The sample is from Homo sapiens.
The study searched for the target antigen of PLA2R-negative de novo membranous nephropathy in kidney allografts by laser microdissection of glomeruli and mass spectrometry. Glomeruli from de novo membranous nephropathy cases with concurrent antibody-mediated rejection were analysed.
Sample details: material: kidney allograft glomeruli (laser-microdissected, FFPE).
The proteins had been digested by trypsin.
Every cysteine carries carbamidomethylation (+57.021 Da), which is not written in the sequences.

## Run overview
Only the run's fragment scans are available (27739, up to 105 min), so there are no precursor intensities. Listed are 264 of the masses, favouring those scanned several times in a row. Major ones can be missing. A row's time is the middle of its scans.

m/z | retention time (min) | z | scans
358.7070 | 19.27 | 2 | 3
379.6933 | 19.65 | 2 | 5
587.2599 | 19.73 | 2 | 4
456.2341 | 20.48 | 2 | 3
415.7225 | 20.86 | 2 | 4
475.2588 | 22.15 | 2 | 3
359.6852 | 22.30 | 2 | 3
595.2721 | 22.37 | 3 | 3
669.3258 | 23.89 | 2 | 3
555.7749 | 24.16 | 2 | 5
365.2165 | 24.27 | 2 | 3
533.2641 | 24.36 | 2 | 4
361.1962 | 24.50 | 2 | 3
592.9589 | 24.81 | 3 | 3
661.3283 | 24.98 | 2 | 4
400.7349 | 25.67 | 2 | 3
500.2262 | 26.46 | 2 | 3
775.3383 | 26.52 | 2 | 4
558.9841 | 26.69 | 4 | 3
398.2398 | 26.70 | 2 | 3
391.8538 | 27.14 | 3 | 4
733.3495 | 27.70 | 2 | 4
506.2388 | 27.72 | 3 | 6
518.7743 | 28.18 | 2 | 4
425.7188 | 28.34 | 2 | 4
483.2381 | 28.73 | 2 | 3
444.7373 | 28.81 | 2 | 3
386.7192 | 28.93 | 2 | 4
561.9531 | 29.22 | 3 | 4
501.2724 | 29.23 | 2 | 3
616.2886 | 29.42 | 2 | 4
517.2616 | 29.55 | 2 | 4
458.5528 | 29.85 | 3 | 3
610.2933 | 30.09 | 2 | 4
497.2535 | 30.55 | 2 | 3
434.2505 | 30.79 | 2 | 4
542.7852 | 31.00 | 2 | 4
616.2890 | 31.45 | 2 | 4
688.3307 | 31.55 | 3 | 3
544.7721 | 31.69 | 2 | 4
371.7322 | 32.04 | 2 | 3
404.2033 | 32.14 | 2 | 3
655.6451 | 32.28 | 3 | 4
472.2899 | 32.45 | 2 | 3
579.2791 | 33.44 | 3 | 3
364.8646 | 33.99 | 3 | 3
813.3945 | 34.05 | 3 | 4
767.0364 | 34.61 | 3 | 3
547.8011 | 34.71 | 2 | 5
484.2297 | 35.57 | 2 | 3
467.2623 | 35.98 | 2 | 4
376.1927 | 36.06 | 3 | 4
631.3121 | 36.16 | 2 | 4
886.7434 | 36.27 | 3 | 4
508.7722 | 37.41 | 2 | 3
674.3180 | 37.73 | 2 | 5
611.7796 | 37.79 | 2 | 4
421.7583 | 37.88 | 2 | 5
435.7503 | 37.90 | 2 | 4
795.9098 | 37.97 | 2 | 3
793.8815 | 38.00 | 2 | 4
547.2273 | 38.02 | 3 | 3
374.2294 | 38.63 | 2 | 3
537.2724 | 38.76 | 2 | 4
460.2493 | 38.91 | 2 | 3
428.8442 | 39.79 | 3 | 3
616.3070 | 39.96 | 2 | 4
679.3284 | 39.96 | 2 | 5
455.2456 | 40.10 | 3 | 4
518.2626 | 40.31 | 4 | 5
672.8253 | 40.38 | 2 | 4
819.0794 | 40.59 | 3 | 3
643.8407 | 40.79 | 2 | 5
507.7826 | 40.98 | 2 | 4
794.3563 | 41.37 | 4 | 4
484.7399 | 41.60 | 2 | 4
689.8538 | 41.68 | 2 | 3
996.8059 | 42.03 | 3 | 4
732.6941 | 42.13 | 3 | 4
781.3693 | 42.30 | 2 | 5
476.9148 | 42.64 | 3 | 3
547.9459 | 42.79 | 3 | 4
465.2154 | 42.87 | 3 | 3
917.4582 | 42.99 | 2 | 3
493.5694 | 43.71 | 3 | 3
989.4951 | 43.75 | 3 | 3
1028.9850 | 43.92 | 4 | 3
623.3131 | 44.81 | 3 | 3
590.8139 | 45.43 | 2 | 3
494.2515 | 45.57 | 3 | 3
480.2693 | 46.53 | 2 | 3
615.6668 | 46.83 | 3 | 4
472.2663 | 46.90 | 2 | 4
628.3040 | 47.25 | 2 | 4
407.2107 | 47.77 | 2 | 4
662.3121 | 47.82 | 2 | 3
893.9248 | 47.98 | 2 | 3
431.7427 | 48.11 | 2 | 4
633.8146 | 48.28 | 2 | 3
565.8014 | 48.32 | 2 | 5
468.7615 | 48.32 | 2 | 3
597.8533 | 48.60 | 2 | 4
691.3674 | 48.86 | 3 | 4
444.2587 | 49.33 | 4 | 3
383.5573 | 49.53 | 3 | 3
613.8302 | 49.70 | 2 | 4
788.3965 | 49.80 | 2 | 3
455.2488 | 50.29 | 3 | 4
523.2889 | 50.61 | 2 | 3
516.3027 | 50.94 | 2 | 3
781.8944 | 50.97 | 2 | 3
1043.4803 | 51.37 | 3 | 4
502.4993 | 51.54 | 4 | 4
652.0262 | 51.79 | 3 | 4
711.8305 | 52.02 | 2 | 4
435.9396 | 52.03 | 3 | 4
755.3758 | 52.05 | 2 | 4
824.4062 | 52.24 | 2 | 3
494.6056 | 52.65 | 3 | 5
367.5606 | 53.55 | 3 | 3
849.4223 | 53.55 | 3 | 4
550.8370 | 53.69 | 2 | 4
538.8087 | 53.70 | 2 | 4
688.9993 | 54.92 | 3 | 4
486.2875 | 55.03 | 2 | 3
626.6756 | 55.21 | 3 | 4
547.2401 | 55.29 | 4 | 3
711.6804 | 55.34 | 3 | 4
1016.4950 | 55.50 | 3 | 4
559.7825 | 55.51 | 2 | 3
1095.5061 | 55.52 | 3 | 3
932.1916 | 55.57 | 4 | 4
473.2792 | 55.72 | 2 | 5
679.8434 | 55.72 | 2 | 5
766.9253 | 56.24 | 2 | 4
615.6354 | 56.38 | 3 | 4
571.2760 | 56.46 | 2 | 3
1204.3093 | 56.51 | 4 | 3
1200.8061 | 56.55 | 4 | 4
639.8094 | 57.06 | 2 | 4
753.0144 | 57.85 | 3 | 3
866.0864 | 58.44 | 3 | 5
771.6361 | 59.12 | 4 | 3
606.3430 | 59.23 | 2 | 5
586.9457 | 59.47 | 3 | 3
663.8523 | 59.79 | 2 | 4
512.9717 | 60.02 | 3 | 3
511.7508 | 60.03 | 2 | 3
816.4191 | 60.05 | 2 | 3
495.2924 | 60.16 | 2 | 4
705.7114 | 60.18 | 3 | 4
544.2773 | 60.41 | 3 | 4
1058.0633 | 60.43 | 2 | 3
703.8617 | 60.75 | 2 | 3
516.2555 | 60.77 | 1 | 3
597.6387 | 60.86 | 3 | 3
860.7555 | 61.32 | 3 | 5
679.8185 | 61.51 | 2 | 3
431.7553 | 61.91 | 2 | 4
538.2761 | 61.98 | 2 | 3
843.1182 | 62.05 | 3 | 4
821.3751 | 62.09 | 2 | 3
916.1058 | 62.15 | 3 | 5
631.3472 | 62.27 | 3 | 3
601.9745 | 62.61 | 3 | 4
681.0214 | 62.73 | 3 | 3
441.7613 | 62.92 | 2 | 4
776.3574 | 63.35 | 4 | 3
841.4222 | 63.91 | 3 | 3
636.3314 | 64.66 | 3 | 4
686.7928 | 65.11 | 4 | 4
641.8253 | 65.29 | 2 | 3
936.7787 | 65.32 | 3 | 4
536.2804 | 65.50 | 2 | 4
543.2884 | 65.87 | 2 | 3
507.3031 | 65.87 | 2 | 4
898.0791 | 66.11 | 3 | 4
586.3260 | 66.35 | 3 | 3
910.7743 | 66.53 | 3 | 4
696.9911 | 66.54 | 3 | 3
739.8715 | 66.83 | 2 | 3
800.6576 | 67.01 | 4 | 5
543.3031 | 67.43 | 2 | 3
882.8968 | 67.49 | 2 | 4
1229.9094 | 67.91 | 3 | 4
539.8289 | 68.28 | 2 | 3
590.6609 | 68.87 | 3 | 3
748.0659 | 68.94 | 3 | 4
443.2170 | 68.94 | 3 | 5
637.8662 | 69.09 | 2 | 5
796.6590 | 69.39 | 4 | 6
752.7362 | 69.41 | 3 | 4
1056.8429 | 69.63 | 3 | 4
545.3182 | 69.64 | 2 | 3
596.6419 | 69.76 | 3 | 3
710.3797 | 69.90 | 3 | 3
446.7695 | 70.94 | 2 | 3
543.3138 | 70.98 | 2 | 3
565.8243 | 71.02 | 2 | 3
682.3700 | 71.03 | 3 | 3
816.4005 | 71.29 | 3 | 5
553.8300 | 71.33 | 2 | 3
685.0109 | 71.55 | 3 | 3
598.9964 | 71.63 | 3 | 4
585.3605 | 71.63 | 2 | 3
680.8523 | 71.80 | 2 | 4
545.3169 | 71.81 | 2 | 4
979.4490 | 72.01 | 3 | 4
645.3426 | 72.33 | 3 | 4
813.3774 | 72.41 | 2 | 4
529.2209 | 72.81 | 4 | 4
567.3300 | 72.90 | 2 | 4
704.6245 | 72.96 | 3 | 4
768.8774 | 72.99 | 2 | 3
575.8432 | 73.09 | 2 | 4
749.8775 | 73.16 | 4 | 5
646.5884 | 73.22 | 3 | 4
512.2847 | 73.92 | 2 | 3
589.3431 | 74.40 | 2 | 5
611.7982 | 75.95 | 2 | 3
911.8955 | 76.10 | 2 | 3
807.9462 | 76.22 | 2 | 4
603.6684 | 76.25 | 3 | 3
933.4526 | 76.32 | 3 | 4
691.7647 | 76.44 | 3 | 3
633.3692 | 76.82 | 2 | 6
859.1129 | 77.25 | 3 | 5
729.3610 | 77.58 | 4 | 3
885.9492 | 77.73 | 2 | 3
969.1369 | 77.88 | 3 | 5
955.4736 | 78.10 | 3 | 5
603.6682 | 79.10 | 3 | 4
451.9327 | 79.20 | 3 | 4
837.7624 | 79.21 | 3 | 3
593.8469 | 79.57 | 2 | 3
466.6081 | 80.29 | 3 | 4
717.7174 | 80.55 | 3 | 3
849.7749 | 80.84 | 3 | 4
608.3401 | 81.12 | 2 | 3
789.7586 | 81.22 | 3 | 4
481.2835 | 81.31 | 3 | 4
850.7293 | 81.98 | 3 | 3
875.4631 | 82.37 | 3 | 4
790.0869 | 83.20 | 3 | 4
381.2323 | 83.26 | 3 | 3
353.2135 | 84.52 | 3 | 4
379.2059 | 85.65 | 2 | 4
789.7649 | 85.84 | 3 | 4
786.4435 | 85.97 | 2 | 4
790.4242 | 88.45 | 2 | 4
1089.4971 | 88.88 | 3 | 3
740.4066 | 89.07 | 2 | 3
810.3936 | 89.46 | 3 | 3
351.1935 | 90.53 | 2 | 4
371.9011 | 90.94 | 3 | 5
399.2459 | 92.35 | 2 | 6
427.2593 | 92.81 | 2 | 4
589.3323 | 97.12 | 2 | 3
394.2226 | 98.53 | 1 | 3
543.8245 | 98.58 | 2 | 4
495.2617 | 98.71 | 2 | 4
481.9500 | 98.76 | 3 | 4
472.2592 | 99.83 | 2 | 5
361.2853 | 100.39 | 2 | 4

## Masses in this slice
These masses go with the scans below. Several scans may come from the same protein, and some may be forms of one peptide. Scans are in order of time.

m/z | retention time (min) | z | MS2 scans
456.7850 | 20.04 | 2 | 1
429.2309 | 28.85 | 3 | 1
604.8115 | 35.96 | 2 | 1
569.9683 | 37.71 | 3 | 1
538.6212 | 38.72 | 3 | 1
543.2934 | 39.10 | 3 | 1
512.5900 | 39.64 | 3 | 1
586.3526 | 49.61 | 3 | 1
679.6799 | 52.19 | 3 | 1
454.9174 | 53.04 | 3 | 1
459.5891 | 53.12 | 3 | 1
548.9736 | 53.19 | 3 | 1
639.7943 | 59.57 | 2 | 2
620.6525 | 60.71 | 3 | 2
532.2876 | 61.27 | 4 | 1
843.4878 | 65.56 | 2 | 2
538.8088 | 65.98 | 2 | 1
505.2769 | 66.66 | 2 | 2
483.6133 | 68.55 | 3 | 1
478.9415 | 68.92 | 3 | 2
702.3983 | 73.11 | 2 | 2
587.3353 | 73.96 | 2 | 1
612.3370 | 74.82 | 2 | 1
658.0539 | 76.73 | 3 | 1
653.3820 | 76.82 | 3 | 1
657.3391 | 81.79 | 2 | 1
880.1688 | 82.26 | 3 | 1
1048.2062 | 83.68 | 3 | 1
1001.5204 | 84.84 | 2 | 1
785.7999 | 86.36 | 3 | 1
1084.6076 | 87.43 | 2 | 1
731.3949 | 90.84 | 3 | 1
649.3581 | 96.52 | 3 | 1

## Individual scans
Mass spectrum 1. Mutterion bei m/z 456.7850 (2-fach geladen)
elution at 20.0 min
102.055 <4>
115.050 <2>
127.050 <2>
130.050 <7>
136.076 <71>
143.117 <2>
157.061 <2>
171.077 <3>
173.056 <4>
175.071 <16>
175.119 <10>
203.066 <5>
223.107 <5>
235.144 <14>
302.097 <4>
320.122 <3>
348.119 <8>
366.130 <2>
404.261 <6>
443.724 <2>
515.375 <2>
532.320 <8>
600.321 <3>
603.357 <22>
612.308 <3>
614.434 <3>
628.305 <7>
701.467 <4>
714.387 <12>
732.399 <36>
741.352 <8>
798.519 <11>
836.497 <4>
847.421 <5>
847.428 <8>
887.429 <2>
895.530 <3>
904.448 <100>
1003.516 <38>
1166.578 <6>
Best match: NPSVVVK(me)R
Estimated confidence: tentative
Peak assignments:
* 175.119 = y1
* 614.434 = y5
* 701.467 = y6
* 798.519 = y7

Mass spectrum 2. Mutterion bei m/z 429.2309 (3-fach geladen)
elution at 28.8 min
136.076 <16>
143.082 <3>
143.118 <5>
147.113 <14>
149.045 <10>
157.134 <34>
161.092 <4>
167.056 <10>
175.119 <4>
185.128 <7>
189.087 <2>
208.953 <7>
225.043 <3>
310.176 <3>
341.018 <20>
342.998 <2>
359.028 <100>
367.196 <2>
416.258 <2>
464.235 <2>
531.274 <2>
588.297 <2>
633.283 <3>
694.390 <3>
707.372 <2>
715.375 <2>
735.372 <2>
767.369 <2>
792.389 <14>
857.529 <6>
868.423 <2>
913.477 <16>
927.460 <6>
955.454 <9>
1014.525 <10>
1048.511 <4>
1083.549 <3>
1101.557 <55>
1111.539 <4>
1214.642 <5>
Best match: ALSTGEK(me2)GFGYK
Estimated confidence: fairly confident
Peak assignments:
* 147.113 = y1
* 310.176 = y2
* 367.196 = y3
* 913.477 = y8
* 1014.525 = y9
* 1101.557 = y10
* 1214.642 = y11
* 185.128 = b2
* 1083.549 = y10-H2O
* 157.134 = a2
* 161.092 = ST-CO internal
* 189.087 = ST internal
* 136.076 = imm. Y

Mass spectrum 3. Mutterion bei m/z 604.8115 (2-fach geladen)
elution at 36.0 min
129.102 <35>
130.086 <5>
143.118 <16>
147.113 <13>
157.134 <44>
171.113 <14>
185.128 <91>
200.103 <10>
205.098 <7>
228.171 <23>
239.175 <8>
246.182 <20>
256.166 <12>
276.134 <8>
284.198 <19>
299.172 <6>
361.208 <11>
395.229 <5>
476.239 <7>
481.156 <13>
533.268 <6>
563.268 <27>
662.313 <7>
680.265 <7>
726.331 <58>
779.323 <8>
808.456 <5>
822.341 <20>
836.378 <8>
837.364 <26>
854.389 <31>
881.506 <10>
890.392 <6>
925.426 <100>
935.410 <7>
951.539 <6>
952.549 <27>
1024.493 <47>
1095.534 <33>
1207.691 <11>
Best match: IAVAQYSDDVK
Estimated confidence: confident
Peak assignments:
* 147.113 = y1
* 246.182 = y2
* 361.208 = y3
* 476.239 = y4
* 563.268 = y5
* 726.331 = y6
* 854.389 = y7
* 925.426 = y8
* 1024.493 = y9
* 1095.534 = y10
* 185.128 = b2
* 284.198 = b3
* 129.102 = y1-H2O
* 130.086 = y1-NH3
* 228.171 = y2-H2O
* 836.378 = y7-H2O
* 837.364 = y7-NH3
* 157.134 = a2
* 143.118 = AV-CO internal
* 171.113 = AV internal
* 200.103 = AQ internal
* 299.172 = VAQ internal
* 481.156 = YSDD internal
Looks chimeric with: FGALCEAETGR, 2+, precursor 605.78. Ions: b2 205.098, b3 276.134, y5 533.268, y6 662.313, y7 822.341

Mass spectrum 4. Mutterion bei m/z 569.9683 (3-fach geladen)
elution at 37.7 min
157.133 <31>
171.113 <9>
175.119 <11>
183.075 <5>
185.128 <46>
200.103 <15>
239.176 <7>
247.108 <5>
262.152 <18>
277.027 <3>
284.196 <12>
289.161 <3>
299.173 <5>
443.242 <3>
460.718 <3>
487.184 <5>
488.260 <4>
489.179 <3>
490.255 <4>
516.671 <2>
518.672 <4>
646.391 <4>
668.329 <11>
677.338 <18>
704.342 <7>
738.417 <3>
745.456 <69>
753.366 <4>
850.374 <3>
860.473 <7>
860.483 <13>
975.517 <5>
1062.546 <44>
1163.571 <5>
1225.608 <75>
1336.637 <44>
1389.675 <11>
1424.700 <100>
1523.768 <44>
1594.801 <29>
Against scan 3, this peptide measures about 499.27 Da heavier. Recurring here: scan 3's b2 and b3. Shifted by that mass: that scan's y1 to 646.391 (y5 here), y2 to 745.456 (y6 here), y3 to 860.483 (y7 here), y4 to 975.517 (y8 here), y5 to 1062.546 (y9 here).
Best match: IAVAQYSDDVK(me2)VESR
Estimated confidence: fairly confident
Peak assignments:
* 175.119 = y1
* 262.152 = y2
* 490.255 = y4
* 646.391 = y5
* 745.456 = y6
* 860.483 = y7
* 975.517 = y8
* 488.260 = y8 2+
* 1062.546 = y9
* 1225.608 = y10
* 677.338 = y11 2+
* 1424.700 = y12
* 1523.768 = y13
* 1594.801 = y14
* 185.128 = b2
* 284.196 = b3
* 1336.637 = y11-NH3
* 668.329 = y11-H2O 2+
* 704.342 = y12-NH3 2+
* 157.133 = a2
* 171.113 = AV internal
* 200.103 = AQ internal
* 299.173 = VAQ internal

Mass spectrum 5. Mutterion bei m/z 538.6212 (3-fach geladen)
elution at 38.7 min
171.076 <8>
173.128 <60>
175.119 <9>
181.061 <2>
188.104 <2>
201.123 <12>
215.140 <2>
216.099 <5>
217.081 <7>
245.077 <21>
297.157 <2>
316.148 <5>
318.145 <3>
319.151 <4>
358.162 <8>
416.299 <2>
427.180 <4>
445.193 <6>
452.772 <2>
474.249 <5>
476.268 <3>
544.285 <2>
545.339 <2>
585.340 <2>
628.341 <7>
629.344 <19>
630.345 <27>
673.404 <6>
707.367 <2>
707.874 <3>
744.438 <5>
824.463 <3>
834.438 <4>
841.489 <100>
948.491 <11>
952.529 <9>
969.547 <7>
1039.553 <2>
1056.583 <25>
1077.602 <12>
Best match: SLDEISQPAQELKR
Estimated confidence: confident
Peak assignments:
* 175.119 = y1
* 416.299 = y3
* 545.339 = y4
* 673.404 = y5
* 744.438 = y6
* 841.489 = y7
* 969.547 = y8
* 1056.583 = y9
* 585.340 = y10 2+
* 707.367 = y12 2+
* 201.123 = b2
* 316.148 = b3
* 445.193 = b4
* 824.463 = y7-NH3
* 952.529 = y8-NH3
* 476.268 = y8-H2O 2+
* 1039.553 = y9-NH3
* 427.180 = b4-H2O
* 173.128 = a2
* 188.104 = SQ-CO internal
* 216.099 = SQ internal
* 217.081 = DE-CO internal
* 245.077 = DE internal
* 297.157 = QPA internal
* 358.162 = LDE internal
* 707.874 = y12 2+ isotope

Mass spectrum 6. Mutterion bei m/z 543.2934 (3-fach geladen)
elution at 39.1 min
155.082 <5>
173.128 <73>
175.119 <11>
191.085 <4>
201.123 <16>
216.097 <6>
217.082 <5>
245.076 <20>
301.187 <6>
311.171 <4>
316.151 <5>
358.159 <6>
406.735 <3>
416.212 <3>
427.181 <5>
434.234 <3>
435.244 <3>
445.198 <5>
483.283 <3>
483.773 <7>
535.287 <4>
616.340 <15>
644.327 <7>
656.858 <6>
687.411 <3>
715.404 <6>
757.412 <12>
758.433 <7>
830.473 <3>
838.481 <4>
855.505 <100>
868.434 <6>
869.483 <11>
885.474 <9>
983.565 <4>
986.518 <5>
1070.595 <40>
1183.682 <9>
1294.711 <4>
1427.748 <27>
Compared with scan 5, the neutral mass is about 14.02 Da heavier. The peaks in common include that scan's b2, b3, b4 and y1. Shifted by that mass: scan 5's y5 to 687.411, y7 to 855.505, y8 to 983.565, y9 to 1070.595.
Best match: SLDEISQPAQELK(me)R
Estimated confidence: leaning
Close rivals: SLDEISQPAQE(me)LKR (doubtful)
Peak assignments for the first candidate:
* 175.119 = y1
* 687.411 = y5
* 855.505 = y7
* 983.565 = y8
* 1070.595 = y9
* 1183.682 = y10
* 656.858 = y11 2+
* 1427.748 = y12
* 201.123 = b2
* 316.151 = b3
* 445.198 = b4
* 838.481 = y7-NH3
* 483.283 = y8-H2O 2+
* 483.773 = y8-NH3 2+
* 1294.711 = y11-H2O
* 427.181 = b4-H2O
* 173.128 = a2
* 216.097 = SQ internal
* 217.082 = DE-CO internal
* 245.076 = DE internal
* 358.159 = LDE internal

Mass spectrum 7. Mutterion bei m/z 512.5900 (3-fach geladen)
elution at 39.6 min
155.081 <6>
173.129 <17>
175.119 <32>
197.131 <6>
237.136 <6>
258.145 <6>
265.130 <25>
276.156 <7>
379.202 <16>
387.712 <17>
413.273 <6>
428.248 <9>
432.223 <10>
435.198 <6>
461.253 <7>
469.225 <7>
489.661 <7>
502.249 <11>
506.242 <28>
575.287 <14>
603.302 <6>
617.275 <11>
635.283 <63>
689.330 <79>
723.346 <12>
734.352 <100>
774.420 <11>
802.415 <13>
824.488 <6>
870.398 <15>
Best match: VK(me)EGM(ox)NIVEAMER
Estimated confidence: leaning
Close rivals: VKE(me)GM(ox)NIVEAMER (doubtful)
Peak assignments for the first candidate:
* 175.119 = y1
* 506.242 = y4
* 635.283 = y5
* 734.352 = y6
* 428.248 = b4
* 575.287 = b5
* 689.330 = b6
* 802.415 = b7
* 617.275 = y5-H2O
* 774.420 = a7

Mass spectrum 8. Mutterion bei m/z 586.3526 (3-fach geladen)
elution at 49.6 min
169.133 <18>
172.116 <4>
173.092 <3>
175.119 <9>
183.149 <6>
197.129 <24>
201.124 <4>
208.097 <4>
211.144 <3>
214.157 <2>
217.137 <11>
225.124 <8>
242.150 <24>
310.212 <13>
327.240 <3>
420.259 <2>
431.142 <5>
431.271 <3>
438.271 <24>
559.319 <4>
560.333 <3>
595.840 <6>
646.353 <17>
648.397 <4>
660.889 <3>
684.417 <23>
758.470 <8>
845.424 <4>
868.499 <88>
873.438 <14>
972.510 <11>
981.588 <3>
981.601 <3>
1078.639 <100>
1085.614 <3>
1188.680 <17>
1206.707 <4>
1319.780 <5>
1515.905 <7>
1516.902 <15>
Best match: LQPVLQPLPSPGVGGK(me)R
Estimated confidence: fairly confident
Peak assignments:
* 175.119 = y1
* 431.271 = y4
* 684.417 = y7
* 868.499 = y9
* 981.588 = y10
* 1078.639 = y11
* 1206.707 = y12
* 1319.780 = y13
* 1515.905 = y15
* 242.150 = b2
* 438.271 = b4
* 1188.680 = y12-H2O
* 225.124 = b2-NH3
* 420.259 = b4-H2O
* 214.157 = a2
* 169.133 = PV-CO internal
* 183.149 = PL-CO internal
* 197.129 = PV internal
* 211.144 = PL internal
* 310.212 = PVL internal

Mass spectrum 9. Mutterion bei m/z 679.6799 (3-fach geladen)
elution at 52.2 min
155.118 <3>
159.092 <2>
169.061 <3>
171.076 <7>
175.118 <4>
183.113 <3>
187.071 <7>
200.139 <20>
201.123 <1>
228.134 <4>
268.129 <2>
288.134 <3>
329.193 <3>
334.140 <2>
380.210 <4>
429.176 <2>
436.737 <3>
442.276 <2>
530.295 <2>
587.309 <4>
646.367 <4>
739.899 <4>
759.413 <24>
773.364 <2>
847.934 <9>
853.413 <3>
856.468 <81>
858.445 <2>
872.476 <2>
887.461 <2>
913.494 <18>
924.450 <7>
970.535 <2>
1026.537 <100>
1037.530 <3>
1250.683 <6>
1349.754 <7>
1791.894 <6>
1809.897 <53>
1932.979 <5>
Best match: NIDSEEVGK(me2)IASNSATAFR
Estimated confidence: fairly confident
Peak assignments:
* 175.118 = y1
* 853.413 = y8
* 924.450 = y9
* 1037.530 = y10
* 1250.683 = y12
* 1349.754 = y13
* 739.899 = y14 2+
* 847.934 = y16 2+
* 1809.897 = y17
* 228.134 = b2
* 1791.894 = y17-H2O
* 200.139 = a2

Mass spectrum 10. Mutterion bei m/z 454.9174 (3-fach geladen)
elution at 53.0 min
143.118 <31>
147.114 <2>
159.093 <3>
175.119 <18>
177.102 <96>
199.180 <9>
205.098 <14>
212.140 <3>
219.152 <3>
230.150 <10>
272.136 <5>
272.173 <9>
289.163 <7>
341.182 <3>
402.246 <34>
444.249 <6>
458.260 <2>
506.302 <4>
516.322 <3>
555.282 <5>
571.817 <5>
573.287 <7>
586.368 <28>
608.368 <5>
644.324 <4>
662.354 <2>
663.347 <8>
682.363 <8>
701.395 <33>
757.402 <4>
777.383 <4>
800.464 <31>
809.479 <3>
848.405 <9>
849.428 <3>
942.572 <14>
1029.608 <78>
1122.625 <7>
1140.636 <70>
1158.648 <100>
Best match: GFESK(me)VDAILNR
Estimated confidence: fairly confident
Peak assignments:
* 175.119 = y1
* 289.163 = y2
* 402.246 = y3
* 586.368 = y5
* 701.395 = y6
* 800.464 = y7
* 942.572 = y8
* 1029.608 = y9
* 1158.648 = y10
* 205.098 = b2
* 662.354 = b6
* 777.383 = b7
* 272.136 = y2-NH3
* 506.302 = y9-H2O 2+
* 1140.636 = y10-H2O
* 177.102 = a2
* 212.140 = SK(me)-H2O internal
* 230.150 = SK(me) internal
* 444.249 = SK(me)VD internal
* 458.260 = ESK(me)V internal

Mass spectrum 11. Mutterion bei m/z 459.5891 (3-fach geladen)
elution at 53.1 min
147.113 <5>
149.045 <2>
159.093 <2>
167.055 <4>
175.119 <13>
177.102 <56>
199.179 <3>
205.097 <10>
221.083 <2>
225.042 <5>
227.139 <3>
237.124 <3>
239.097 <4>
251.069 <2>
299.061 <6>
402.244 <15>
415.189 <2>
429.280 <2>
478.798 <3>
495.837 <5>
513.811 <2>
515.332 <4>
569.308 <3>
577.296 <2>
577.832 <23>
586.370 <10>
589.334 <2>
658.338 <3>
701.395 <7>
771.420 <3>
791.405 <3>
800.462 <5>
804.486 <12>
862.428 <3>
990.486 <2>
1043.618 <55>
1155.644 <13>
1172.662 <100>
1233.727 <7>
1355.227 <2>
Relative to scan 10, this peptide measures about 14.02 Da heavier. The peaks in common include scan 10's b2, y1, y3, y5, y6 and y7. Moved by the same mass: that scan's b7 to 791.405, y9 to 1043.618, y10 to 1172.662.
Best match: GFESK(me2)VDAILNR
Estimated confidence: fairly confident
Peak assignments:
* 175.119 = y1
* 402.244 = y3
* 515.332 = y4
* 586.370 = y5
* 701.395 = y6
* 800.462 = y7
* 478.798 = y8 2+
* 1043.618 = y9
* 1172.662 = y10
* 205.097 = b2
* 577.296 = b5
* 791.405 = b7
* 862.428 = b8
* 1155.644 = y10-NH3
* 577.832 = y10-H2O 2+
* 177.102 = a2

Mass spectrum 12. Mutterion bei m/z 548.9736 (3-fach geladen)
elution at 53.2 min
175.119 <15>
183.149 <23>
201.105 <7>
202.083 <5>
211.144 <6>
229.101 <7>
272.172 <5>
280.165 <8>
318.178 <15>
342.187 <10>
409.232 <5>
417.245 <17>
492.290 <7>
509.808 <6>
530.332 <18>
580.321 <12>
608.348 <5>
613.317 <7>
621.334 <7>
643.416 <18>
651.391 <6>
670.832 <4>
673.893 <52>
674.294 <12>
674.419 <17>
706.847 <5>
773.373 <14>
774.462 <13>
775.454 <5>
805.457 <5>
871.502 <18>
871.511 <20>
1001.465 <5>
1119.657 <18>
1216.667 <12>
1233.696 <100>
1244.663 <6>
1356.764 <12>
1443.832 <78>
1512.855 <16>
Best match: GGSPLNTGK(me2)ALEFVAR
Estimated confidence: fairly confident
Peak assignments:
* 175.119 = y1
* 492.290 = y4
* 621.334 = y5
* 805.457 = y7
* 509.808 = y9 2+
* 1119.657 = y10
* 1233.696 = y11
* 673.893 = y12 2+
* 1443.832 = y13
* 202.083 = b3
* 1216.667 = y11-NH3
* 608.348 = y11-H2O 2+
* 1512.855 = y14-H2O
* 183.149 = PL-CO internal
* 211.144 = PL internal

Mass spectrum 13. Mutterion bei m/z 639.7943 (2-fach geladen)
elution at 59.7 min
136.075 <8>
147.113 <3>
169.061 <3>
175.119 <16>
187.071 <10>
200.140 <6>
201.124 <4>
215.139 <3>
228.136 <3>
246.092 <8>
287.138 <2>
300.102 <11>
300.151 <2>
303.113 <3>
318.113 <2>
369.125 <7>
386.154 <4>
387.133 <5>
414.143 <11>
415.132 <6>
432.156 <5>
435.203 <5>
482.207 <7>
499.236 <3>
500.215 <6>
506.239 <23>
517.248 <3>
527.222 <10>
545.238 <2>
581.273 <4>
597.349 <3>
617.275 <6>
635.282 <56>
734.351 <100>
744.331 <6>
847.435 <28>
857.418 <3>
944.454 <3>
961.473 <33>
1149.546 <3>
Best match: EGMNIVEAMER
Estimated confidence: confident
Peak assignments:
* 175.119 = y1
* 435.203 = y3
* 506.239 = y4
* 635.282 = y5
* 734.351 = y6
* 847.435 = y7
* 961.473 = y8
* 1149.546 = y10
* 187.071 = b2
* 318.113 = b3
* 432.156 = b4
* 545.238 = b5
* 287.138 = y2-NH3
* 617.275 = y5-H2O
* 944.454 = y8-NH3
* 169.061 = b2-H2O
* 300.102 = b3-H2O
* 414.143 = b4-H2O
* 415.132 = b4-NH3
* 527.222 = b5-H2O
* 517.248 = a5
* 200.140 = NI-CO internal
* 228.136 = NI internal
* 246.092 = MN internal
* 303.113 = GMN internal

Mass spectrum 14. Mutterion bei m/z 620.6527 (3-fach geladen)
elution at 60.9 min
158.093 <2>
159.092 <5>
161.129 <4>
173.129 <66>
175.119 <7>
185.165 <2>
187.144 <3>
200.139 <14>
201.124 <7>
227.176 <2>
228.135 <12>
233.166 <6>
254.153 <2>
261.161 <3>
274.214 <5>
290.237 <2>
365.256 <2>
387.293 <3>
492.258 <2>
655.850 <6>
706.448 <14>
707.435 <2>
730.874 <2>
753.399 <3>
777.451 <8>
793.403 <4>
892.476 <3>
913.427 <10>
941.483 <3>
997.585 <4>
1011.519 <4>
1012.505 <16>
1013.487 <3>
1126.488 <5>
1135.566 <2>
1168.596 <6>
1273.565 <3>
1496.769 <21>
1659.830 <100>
Best match: no reliable match

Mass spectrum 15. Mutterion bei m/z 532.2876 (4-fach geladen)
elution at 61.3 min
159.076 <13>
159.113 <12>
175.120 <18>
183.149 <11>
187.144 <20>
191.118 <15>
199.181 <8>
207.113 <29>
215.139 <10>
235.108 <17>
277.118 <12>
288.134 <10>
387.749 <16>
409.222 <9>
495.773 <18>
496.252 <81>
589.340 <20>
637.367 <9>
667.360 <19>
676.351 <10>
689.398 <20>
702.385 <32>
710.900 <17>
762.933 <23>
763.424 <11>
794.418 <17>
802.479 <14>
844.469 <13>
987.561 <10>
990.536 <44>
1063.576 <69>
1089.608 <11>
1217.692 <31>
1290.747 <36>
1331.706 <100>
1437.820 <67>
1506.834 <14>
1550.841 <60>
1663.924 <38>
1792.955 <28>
Best match: VSFELFADKVPK(me)TAE(me)NFR
Estimated confidence: leaning
Peak assignments:
* 175.120 = y1
* 990.536 = y8
* 495.773 = y8 2+
* 1089.608 = y9
* 1217.692 = y10
* 702.385 = y12 2+
* 1550.841 = y13
* 1663.924 = y14
* 1792.955 = y15
* 676.351 = y17 3+
* 794.418 = b7
* 159.113 = a2
* 1063.576 = prec 2+

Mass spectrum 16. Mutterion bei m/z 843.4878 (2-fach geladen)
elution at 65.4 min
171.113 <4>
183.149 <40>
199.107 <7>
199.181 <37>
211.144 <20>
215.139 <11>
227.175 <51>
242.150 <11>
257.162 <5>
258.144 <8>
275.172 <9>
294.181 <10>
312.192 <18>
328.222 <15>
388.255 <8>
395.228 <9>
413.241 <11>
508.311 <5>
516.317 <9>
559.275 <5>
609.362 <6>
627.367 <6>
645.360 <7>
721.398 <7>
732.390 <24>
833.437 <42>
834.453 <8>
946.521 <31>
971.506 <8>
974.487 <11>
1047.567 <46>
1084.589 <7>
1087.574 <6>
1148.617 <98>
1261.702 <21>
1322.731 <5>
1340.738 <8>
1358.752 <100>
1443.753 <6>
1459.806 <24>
Best match: LLTPITTLTSEQIQK
Estimated confidence: confident
Peak assignments:
* 275.172 = y2
* 388.255 = y3
* 516.317 = y4
* 645.360 = y5
* 732.390 = y6
* 833.437 = y7
* 946.521 = y8
* 1047.567 = y9
* 1148.617 = y10
* 1261.702 = y11
* 1358.752 = y12
* 1459.806 = y13
* 227.175 = b2
* 328.222 = b3
* 257.162 = y2-H2O
* 258.144 = y2-NH3
* 1340.738 = y12-H2O
* 721.398 = y13-H2O 2+
* 199.181 = a2
* 171.113 = TP-CO internal
* 183.149 = PI-CO internal
* 199.107 = TP internal
* 211.144 = PI internal
* 215.139 = LT internal
* 242.150 = QI internal
* 294.181 = LTP-H2O internal
* 312.192 = LTP internal
* 413.241 = TPIT internal
* 627.367 = PITTLT internal

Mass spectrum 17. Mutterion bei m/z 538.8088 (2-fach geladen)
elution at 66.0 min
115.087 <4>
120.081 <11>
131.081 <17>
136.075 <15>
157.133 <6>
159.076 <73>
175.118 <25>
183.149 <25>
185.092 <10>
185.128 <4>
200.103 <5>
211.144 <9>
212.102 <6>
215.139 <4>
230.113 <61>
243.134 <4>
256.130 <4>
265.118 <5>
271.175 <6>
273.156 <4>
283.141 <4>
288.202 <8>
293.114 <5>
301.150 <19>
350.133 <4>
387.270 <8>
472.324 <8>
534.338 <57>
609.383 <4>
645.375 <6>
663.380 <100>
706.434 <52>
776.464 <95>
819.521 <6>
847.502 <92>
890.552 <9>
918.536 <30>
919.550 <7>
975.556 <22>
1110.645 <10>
Best match: TGAALEFVLR
Estimated confidence: confident
Peak assignments:
* 175.118 = y1
* 288.202 = y2
* 387.270 = y3
* 534.338 = y4
* 663.380 = y5
* 776.464 = y6
* 847.502 = y7
* 918.536 = y8
* 975.556 = y9
* 159.076 = b2
* 230.113 = b3
* 301.150 = b4
* 271.175 = y2-NH3
* 645.375 = y5-H2O
* 212.102 = b3-H2O
* 283.141 = b4-H2O
* 131.081 = a2
* 273.156 = a4
* 157.133 = AL-CO internal
* 185.128 = AL internal
* 200.103 = GAA internal
* 215.139 = LE-CO internal
* 243.134 = LE internal
* 120.081 = imm. F

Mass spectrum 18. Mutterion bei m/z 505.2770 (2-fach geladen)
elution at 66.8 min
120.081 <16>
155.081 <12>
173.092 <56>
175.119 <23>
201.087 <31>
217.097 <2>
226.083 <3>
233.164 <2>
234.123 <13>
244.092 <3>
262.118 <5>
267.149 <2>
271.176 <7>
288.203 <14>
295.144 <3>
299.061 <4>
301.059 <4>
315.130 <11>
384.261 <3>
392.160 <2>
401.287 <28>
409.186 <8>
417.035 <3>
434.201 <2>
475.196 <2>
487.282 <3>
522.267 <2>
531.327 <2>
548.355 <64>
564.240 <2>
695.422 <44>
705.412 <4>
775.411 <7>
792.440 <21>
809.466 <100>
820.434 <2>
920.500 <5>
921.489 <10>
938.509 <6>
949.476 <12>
Best match: AENFFILR
Estimated confidence: confident
Peak assignments:
* 175.119 = y1
* 288.203 = y2
* 401.287 = y3
* 548.355 = y4
* 695.422 = y5
* 809.466 = y6
* 938.509 = y7
* 201.087 = b2
* 315.130 = b3
* 271.176 = y2-NH3
* 384.261 = y3-NH3
* 531.327 = y4-NH3
* 792.440 = y6-NH3
* 920.500 = y7-H2O
* 921.489 = y7-NH3
* 173.092 = a2
* 226.083 = EN-H2O internal
* 234.123 = NF-CO internal
* 244.092 = EN internal
* 262.118 = NF internal
* 267.149 = FF-CO internal
* 295.144 = FF internal
* 409.186 = NFF internal
* 522.267 = NFFI internal
* 120.081 = imm. F

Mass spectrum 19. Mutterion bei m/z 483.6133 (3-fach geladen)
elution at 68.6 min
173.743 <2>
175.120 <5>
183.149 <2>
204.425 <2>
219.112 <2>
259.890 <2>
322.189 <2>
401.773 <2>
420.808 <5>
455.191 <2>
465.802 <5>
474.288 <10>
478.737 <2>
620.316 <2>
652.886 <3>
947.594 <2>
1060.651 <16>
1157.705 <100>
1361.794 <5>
Best match: SGFPLLK(me)E(me)FVQR
Estimated confidence: fairly confident
Peak assignments:
* 175.120 = y1
* 474.288 = y7 2+
* 1060.651 = y8
* 1157.705 = y9
* 652.886 = y10 2+
* 1361.794 = y11

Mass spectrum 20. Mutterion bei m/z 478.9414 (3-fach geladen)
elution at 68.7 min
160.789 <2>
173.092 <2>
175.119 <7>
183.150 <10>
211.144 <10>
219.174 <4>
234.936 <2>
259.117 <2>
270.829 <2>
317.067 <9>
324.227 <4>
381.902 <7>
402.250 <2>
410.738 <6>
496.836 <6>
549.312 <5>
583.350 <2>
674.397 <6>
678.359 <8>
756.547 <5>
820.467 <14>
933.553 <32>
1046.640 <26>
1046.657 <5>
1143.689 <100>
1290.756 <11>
Compared with scan 19, this peptide measures about 14.02 Da lighter. Recurring here: that scan's y1. Shifted by that mass: that scan's y8 to 1046.640, y9 to 1143.689.
Best match: SGFPLLK(me)EFVQR
Estimated confidence: fairly confident
Peak assignments:
* 175.119 = y1
* 402.250 = y3
* 549.312 = y4
* 678.359 = y5
* 820.467 = y6
* 410.738 = y6 2+
* 933.553 = y7
* 1046.640 = y8
* 1143.689 = y9
* 381.902 = y9 3+
* 1290.756 = y10
* 674.397 = y11 2+
* 183.150 = PL-CO internal
* 211.144 = PL internal
* 324.227 = PLL internal

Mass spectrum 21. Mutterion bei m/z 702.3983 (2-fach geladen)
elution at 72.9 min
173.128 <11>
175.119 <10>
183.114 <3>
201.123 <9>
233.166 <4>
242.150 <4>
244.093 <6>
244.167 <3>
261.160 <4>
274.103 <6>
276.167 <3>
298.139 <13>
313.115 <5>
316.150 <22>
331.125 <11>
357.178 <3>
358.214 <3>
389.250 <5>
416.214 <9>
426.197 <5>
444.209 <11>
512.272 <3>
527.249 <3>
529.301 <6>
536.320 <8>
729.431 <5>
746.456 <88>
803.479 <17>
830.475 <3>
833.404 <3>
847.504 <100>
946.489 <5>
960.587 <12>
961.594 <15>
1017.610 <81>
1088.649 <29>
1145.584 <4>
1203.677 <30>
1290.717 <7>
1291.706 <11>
Best match: LSDAGITPLFLTR
Estimated confidence: confident
Peak assignments:
* 175.119 = y1
* 276.167 = y2
* 389.250 = y3
* 536.320 = y4
* 746.456 = y6
* 847.504 = y7
* 960.587 = y8
* 1017.610 = y9
* 1088.649 = y10
* 1203.677 = y11
* 1290.717 = y12
* 201.123 = b2
* 316.150 = b3
* 444.209 = b5
* 729.431 = y6-NH3
* 830.475 = y7-NH3
* 183.114 = b2-H2O
* 298.139 = b3-H2O
* 426.197 = b5-H2O
* 173.128 = a2
* 416.214 = a5
* 233.166 = LF-CO internal
* 242.150 = AGI internal
* 244.093 = DAG internal
* 261.160 = LF internal
* 274.103 = SDA internal
* 331.125 = SDAG internal
* 357.178 = DAGI internal
* 358.214 = PLF internal
* 961.594 = y8 isotope

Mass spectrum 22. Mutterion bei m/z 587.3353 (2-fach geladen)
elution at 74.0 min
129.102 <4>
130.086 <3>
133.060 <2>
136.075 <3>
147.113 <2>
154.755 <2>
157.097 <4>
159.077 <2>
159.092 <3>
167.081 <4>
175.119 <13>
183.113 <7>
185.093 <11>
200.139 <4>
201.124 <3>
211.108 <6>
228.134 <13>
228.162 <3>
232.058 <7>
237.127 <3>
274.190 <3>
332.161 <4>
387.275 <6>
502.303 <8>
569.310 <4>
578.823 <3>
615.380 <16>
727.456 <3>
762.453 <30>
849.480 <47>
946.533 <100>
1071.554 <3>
Best match: LNPSFLDLVR
Estimated confidence: confident
Peak assignments:
* 175.119 = y1
* 274.190 = y2
* 387.275 = y3
* 502.303 = y4
* 615.380 = y5
* 762.453 = y6
* 849.480 = y7
* 946.533 = y8
* 228.134 = b2
* 211.108 = b2-NH3
* 200.139 = a2
* 578.823 = prec-NH3 2+
* 157.097 = PS-CO internal
* 167.081 = PS-H2O internal
* 185.093 = PS internal
* 332.161 = PSF internal

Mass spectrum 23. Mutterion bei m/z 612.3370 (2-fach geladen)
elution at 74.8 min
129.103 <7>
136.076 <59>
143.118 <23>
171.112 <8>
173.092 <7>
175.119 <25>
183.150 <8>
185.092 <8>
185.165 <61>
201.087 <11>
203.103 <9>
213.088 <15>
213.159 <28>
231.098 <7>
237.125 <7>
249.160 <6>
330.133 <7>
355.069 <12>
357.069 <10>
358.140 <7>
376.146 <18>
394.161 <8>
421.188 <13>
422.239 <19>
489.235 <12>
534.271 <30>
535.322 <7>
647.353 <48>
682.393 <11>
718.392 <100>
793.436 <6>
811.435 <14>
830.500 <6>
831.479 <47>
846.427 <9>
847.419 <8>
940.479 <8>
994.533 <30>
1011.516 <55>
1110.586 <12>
Best match: IVAEEFLK(me)NF
Estimated confidence: fairly confident
Peak assignments:
* 422.239 = y3
* 535.322 = y4
* 682.393 = y5
* 811.435 = y6
* 940.479 = y7
* 1011.516 = y8
* 1110.586 = y9
* 213.159 = b2
* 185.165 = a2
* 330.133 = AEE internal

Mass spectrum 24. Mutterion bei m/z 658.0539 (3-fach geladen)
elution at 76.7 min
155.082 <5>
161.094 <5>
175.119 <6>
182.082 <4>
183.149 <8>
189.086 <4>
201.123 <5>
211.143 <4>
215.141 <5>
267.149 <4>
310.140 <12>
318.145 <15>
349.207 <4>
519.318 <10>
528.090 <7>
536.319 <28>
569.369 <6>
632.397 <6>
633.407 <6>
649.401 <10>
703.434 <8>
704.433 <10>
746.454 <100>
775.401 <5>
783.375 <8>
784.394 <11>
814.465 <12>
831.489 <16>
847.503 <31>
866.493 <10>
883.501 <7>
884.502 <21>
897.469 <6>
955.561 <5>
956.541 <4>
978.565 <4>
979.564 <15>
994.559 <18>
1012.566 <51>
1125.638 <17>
Compared with scan 21, the neutral mass is about 568.36 Da heavier. The peaks in common include scan 21's y1, y4, y6 and y7. Moved by the same mass: that scan's b3 to 884.502 (b8 here), b5 to 1012.566 (b10 here).
Best match: E(me)AVLK(me)LSDAGITPLFLTR
Estimated confidence: leaning
Close rivals: EAVLK(me)LSD(me)AGITPLFLTR (doubtful)
Peak assignments for the first candidate:
* 175.119 = y1
* 536.319 = y4
* 649.401 = y5
* 746.454 = y6
* 847.503 = y7
* 569.369 = b5
* 884.502 = b8
* 1012.566 = b10
* 1125.638 = b11
* 866.493 = b8-H2O
* 994.559 = b10-H2O
* 183.149 = PL-CO internal
* 201.123 = LS internal
* 211.143 = PL internal
* 215.141 = IT internal

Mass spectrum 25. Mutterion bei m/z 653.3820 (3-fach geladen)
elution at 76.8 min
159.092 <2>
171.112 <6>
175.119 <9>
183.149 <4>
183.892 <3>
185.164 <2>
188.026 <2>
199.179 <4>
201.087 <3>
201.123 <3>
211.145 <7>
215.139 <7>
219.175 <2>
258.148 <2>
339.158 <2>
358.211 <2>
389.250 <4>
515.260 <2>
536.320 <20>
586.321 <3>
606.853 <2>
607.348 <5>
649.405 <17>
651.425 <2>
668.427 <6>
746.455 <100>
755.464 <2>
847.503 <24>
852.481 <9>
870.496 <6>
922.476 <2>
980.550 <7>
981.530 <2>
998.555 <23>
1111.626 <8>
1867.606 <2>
Against scan 21, this peptide measures about 554.34 Da heavier. Shared peaks include scan 21's y1, y3, y4, y6 and y7. Moved by the same mass: scan 21's b2 to 755.464 (b7 here), b3 to 870.496 (b8 here), b5 to 998.555 (b10 here).
Best match: EAVLK(me)LSDAGITPLFLTR
Estimated confidence: fairly confident
Peak assignments:
* 175.119 = y1
* 389.250 = y3
* 536.320 = y4
* 649.405 = y5
* 746.455 = y6
* 847.503 = y7
* 201.087 = b2
* 668.427 = b6
* 755.464 = b7
* 870.496 = b8
* 998.555 = b10
* 1111.626 = b11
* 606.853 = b12 2+
* 852.481 = b8-H2O
* 980.550 = b10-H2O
* 981.530 = b10-NH3
* 171.112 = AV internal
* 183.149 = PL-CO internal
* 201.123 = LS internal
* 211.145 = PL internal
* 215.139 = IT internal
* 358.211 = PLF internal

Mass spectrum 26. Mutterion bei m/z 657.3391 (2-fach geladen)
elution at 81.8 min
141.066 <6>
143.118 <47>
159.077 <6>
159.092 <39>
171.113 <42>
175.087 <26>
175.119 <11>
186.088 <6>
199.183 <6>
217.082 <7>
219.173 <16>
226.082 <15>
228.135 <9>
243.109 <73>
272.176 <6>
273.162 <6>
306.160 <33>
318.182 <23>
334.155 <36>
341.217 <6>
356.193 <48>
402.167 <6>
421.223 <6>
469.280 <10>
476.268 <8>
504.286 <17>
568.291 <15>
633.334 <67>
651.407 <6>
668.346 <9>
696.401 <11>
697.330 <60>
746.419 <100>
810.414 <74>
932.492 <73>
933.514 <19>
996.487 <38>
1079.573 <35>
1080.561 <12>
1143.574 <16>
Best match: AVFWIEFVM(ox)R
Estimated confidence: confident
Peak assignments:
* 175.119 = y1
* 421.223 = y3
* 568.291 = y4
* 697.330 = y5
* 810.414 = y6
* 996.487 = y7
* 1143.574 = y8
* 171.113 = b2
* 318.182 = b3
* 633.334 = y5-CH4SO
* 746.419 = y6-CH4SO
* 1079.573 = y8-CH4SO
* 143.118 = a2
* 159.092 = imm. W

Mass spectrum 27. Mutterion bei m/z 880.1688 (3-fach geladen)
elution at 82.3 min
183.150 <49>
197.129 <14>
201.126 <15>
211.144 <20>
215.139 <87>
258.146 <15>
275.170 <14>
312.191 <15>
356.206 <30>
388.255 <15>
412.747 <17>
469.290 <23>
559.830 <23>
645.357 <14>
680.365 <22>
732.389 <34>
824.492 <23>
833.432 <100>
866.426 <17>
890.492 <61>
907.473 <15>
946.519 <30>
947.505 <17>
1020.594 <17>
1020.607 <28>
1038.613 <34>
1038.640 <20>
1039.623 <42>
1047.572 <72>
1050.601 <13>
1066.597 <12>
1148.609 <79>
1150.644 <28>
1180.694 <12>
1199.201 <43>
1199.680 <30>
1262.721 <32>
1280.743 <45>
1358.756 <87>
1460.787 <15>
Best match: ELPSLE(me)QK(me)LLTPITTLTSEQIQK
Estimated confidence: doubtful
Close rivals: E(me)LPSLEQK(me)LLTPITTLTSEQIQK (doubtful)
Peak assignments for the first candidate:
* 275.170 = y2
* 388.255 = y3
* 645.357 = y5
* 732.389 = y6
* 833.432 = y7
* 946.519 = y8
* 1047.572 = y9
* 1148.609 = y10
* 1358.756 = y12
* 1066.597 = b9
* 1280.743 = b11
* 258.146 = y2-NH3
* 1262.721 = b11-H2O
* 215.139 = a2
* 312.191 = a3
* 1038.613 = a9
* 183.150 = LP-CO internal
* 211.144 = LP internal
* 1039.623 = a9 isotope

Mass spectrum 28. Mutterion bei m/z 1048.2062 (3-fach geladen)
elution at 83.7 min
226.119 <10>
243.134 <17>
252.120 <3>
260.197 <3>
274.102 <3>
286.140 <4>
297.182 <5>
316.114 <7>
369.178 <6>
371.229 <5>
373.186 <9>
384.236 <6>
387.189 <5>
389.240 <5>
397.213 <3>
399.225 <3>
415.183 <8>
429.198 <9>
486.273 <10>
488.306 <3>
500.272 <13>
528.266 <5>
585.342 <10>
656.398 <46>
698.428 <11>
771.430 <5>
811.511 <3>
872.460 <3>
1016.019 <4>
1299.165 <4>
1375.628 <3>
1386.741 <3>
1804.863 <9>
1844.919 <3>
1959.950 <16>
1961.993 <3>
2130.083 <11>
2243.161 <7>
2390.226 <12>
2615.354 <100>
Best match: no reliable match

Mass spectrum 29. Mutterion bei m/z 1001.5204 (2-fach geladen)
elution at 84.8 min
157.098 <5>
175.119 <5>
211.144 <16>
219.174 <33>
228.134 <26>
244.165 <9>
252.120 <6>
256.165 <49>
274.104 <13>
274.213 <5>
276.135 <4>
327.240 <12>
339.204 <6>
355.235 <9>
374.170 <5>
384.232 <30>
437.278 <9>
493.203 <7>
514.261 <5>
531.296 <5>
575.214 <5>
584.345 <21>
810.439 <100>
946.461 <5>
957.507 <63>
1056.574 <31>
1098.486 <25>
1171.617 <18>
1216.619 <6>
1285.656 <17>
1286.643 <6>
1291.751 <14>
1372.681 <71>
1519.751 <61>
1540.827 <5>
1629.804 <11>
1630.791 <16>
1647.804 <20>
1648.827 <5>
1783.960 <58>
Best match: not identified

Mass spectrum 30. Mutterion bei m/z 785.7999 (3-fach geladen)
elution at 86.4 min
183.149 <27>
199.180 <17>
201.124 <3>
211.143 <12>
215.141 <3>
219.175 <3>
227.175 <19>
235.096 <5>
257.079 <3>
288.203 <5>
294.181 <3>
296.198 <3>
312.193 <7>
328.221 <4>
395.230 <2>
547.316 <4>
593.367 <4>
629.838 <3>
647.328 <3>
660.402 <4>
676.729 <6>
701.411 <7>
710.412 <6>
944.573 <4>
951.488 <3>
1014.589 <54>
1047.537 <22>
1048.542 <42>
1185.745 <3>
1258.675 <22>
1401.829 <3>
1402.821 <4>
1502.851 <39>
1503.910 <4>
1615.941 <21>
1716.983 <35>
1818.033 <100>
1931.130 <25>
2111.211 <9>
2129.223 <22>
Relative to scan 16, the neutral mass is about 669.42 Da heavier. Shared peaks include scan 16's b2 and b3. Moved by the same mass: scan 16's y2 to 944.573 (y8 here), y4 to 1185.745 (y10 here), y6 to 1401.829 (y12 here), y7 to 1502.851 (y13 here), y8 to 1615.941 (y14 here).
Best match: LLTPITTLTSEQIQK(me2)LLASTR
Estimated confidence: fairly confident
Peak assignments:
* 547.316 = y5
* 660.402 = y6
* 944.573 = y8
* 1185.745 = y10
* 593.367 = y10 2+
* 1401.829 = y12
* 701.411 = y12 2+
* 1502.851 = y13
* 1615.941 = y14
* 1716.983 = y15
* 1818.033 = y16
* 1931.130 = y17
* 1014.589 = y18 2+
* 676.729 = y18 3+
* 2129.223 = y19
* 710.412 = y19 3+
* 227.175 = b2
* 328.221 = b3
* 2111.211 = y19-H2O
* 199.180 = a2
* 183.149 = PI-CO internal
* 211.143 = PI internal
* 215.141 = LT internal
* 294.181 = LTP-H2O internal
* 312.193 = LTP internal
* 1402.821 = y12 isotope

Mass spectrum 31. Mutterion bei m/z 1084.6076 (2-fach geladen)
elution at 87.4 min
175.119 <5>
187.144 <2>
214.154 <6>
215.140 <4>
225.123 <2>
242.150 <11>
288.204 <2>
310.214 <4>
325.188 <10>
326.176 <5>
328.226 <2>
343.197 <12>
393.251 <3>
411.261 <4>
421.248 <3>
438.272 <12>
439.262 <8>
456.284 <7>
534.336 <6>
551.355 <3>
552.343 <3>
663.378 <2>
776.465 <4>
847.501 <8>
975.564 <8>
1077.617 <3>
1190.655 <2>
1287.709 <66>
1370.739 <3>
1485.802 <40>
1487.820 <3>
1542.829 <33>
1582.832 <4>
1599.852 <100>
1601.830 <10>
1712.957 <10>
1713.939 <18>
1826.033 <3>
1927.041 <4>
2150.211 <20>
Compared with scan 17, this peptide measures about 1091.60 Da heavier. Recurring here: scan 17's y1, y2, y4, y5, y6, y7 and y9.
Best match: QLTLLGGPTPNTGAALEFVLR
Estimated confidence: confident
Peak assignments:
* 175.119 = y1
* 288.204 = y2
* 534.336 = y4
* 663.378 = y5
* 776.465 = y6
* 847.501 = y7
* 975.564 = y9
* 1190.655 = y11
* 1287.709 = y12
* 1485.802 = y14
* 1542.829 = y15
* 1599.852 = y16
* 1712.957 = y17
* 1826.033 = y18
* 1927.041 = y19
* 242.150 = b2
* 343.197 = b3
* 456.284 = b4
* 1370.739 = y13-H2O
* 1582.832 = y16-NH3
* 225.123 = b2-NH3
* 325.188 = b3-H2O
* 326.176 = b3-NH3
* 438.272 = b4-H2O
* 439.262 = b4-NH3
* 551.355 = b5-H2O
* 552.343 = b5-NH3
* 1487.820 = b16-H2O
* 214.154 = a2
* 187.144 = LT-CO internal
* 215.140 = LT internal
* 310.214 = LTL-H2O internal
* 328.226 = LTL internal

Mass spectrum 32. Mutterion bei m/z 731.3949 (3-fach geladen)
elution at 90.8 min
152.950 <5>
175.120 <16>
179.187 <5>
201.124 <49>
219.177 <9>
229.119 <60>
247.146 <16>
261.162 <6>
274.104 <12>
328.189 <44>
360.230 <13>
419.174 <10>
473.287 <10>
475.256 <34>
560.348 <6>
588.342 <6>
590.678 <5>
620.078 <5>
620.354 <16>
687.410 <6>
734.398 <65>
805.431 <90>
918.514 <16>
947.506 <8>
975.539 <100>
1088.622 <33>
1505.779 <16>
Best match: DIVFLVDGSSALGLANFNAIR
Estimated confidence: confident
Peak assignments:
* 175.120 = y1
* 473.287 = y4
* 620.354 = y5
* 734.398 = y6
* 805.431 = y7
* 918.514 = y8
* 975.539 = y9
* 1088.622 = y10
* 1505.779 = y15
* 229.119 = b2
* 328.189 = b3
* 475.256 = b4
* 588.342 = b5
* 687.410 = b6
* 201.124 = a2
* 560.348 = a5
* 247.146 = VF internal
* 261.162 = FL internal
* 360.230 = IVF internal

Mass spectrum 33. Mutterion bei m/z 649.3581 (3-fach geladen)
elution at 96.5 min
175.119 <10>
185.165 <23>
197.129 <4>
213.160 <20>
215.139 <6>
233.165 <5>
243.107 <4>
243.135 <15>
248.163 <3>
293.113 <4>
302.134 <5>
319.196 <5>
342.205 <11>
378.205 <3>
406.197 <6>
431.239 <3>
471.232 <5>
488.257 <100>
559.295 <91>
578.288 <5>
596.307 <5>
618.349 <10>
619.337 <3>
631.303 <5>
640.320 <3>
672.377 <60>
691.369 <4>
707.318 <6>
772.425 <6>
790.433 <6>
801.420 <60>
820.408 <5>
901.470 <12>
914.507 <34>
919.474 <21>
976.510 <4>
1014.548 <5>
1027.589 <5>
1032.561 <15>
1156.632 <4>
Best match: unassigned

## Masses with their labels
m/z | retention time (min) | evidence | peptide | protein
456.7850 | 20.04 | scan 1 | NPSVVVK(me)R (only a guess) | COL6A3, if the peptide is right
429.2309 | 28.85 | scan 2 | ALSTGEK(me2)GFGYK | PPIA
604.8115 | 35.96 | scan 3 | IAVAQYSDDVK | COL6A3
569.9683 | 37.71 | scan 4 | IAVAQYSDDVK(me2)VESR | COL6A3
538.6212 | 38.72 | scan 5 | SLDEISQPAQELKR | COL6A3
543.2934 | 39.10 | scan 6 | SLDEISQPAQELK(me)R (site uncertain) | COL6A3
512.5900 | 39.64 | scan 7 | VK(me)EGM(ox)NIVEAMER (site uncertain) | PPIA
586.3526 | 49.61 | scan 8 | LQPVLQPLPSPGVGGK(me)R | COL6A3
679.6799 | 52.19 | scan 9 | NIDSEEVGK(me2)IASNSATAFR | COL6A3
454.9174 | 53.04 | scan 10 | GFESK(me)VDAILNR | COL6A3
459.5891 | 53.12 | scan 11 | GFESK(me2)VDAILNR | COL6A3
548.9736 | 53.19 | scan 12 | GGSPLNTGK(me2)ALEFVAR | COL6A3
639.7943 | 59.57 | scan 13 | EGMNIVEAMER | PPIA
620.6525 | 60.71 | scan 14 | unlabelled | -
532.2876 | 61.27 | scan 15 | VSFELFADKVPK(me)TAE(me)NFR (uncertain) | PPIA, if the peptide is right
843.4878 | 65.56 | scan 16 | LLTPITTLTSEQIQK | COL6A3
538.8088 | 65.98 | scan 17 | TGAALEFVLR | COL6A3
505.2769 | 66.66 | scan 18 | AENFFILR | ARPC4
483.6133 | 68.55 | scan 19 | SGFPLLK(me)E(me)FVQR | COL6A3
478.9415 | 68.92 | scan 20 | SGFPLLK(me)EFVQR | COL6A3
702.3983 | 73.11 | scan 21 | LSDAGITPLFLTR | COL6A3
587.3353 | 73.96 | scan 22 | LNPSFLDLVR | SLC22A2
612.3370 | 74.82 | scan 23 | IVAEEFLK(me)NF | ARPC4
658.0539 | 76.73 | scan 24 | E(me)AVLK(me)LSDAGITPLFLTR (uncertain) | COL6A3, if the peptide is right
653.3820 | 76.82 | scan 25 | EAVLK(me)LSDAGITPLFLTR | COL6A3
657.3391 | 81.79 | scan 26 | AVFWIEFVM(ox)R | UGT2B7 (or a close relative)
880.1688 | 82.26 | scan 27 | ELPSLE(me)QK(me)LLTPITTLTSEQIQK (only a guess) | COL6A3, if the peptide is right
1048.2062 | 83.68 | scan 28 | unlabelled | -
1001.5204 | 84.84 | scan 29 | unlabelled | -
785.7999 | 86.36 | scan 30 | LLTPITTLTSEQIQK(me2)LLASTR | COL6A3
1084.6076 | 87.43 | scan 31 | QLTLLGGPTPNTGAALEFVLR | COL6A3
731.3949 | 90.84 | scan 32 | DIVFLVDGSSALGLANFNAIR | COL6A3
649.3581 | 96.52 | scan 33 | unlabelled | -

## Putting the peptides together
- Scans 2, 7 and 13: 3 peptides of Peptidyl-prolyl cis-trans isomerase A (PPIA, P62937). These scans cover residues 38-49 and 132-144 of its 165 residues. Scan 15 may belong here too.
- Scans 3, 4, 5, 6, 8, 9, 10, 11, 12, 16, 17, 19, 20, 21, 25, 30, 31 and 32: 15 peptides of Collagen alpha-3(VI) chain (COL6A3, P12111). These scans cover residues 445-465, 561-574, 875-889, 1042-1053, 1097-1117, 1216-1232, 1404-1424, 1510-1525, 1780-1798, 1857-1868 and 2528-2545 of its 3177 residues. Scans 1, 24 and 27 may belong here too.
- Scans 18 and 23: 2 peptides of Actin-related protein 2/3 complex subunit 4 (ARPC4, P59998). These scans cover residues 98-105 and 159-168 of its 168 residues.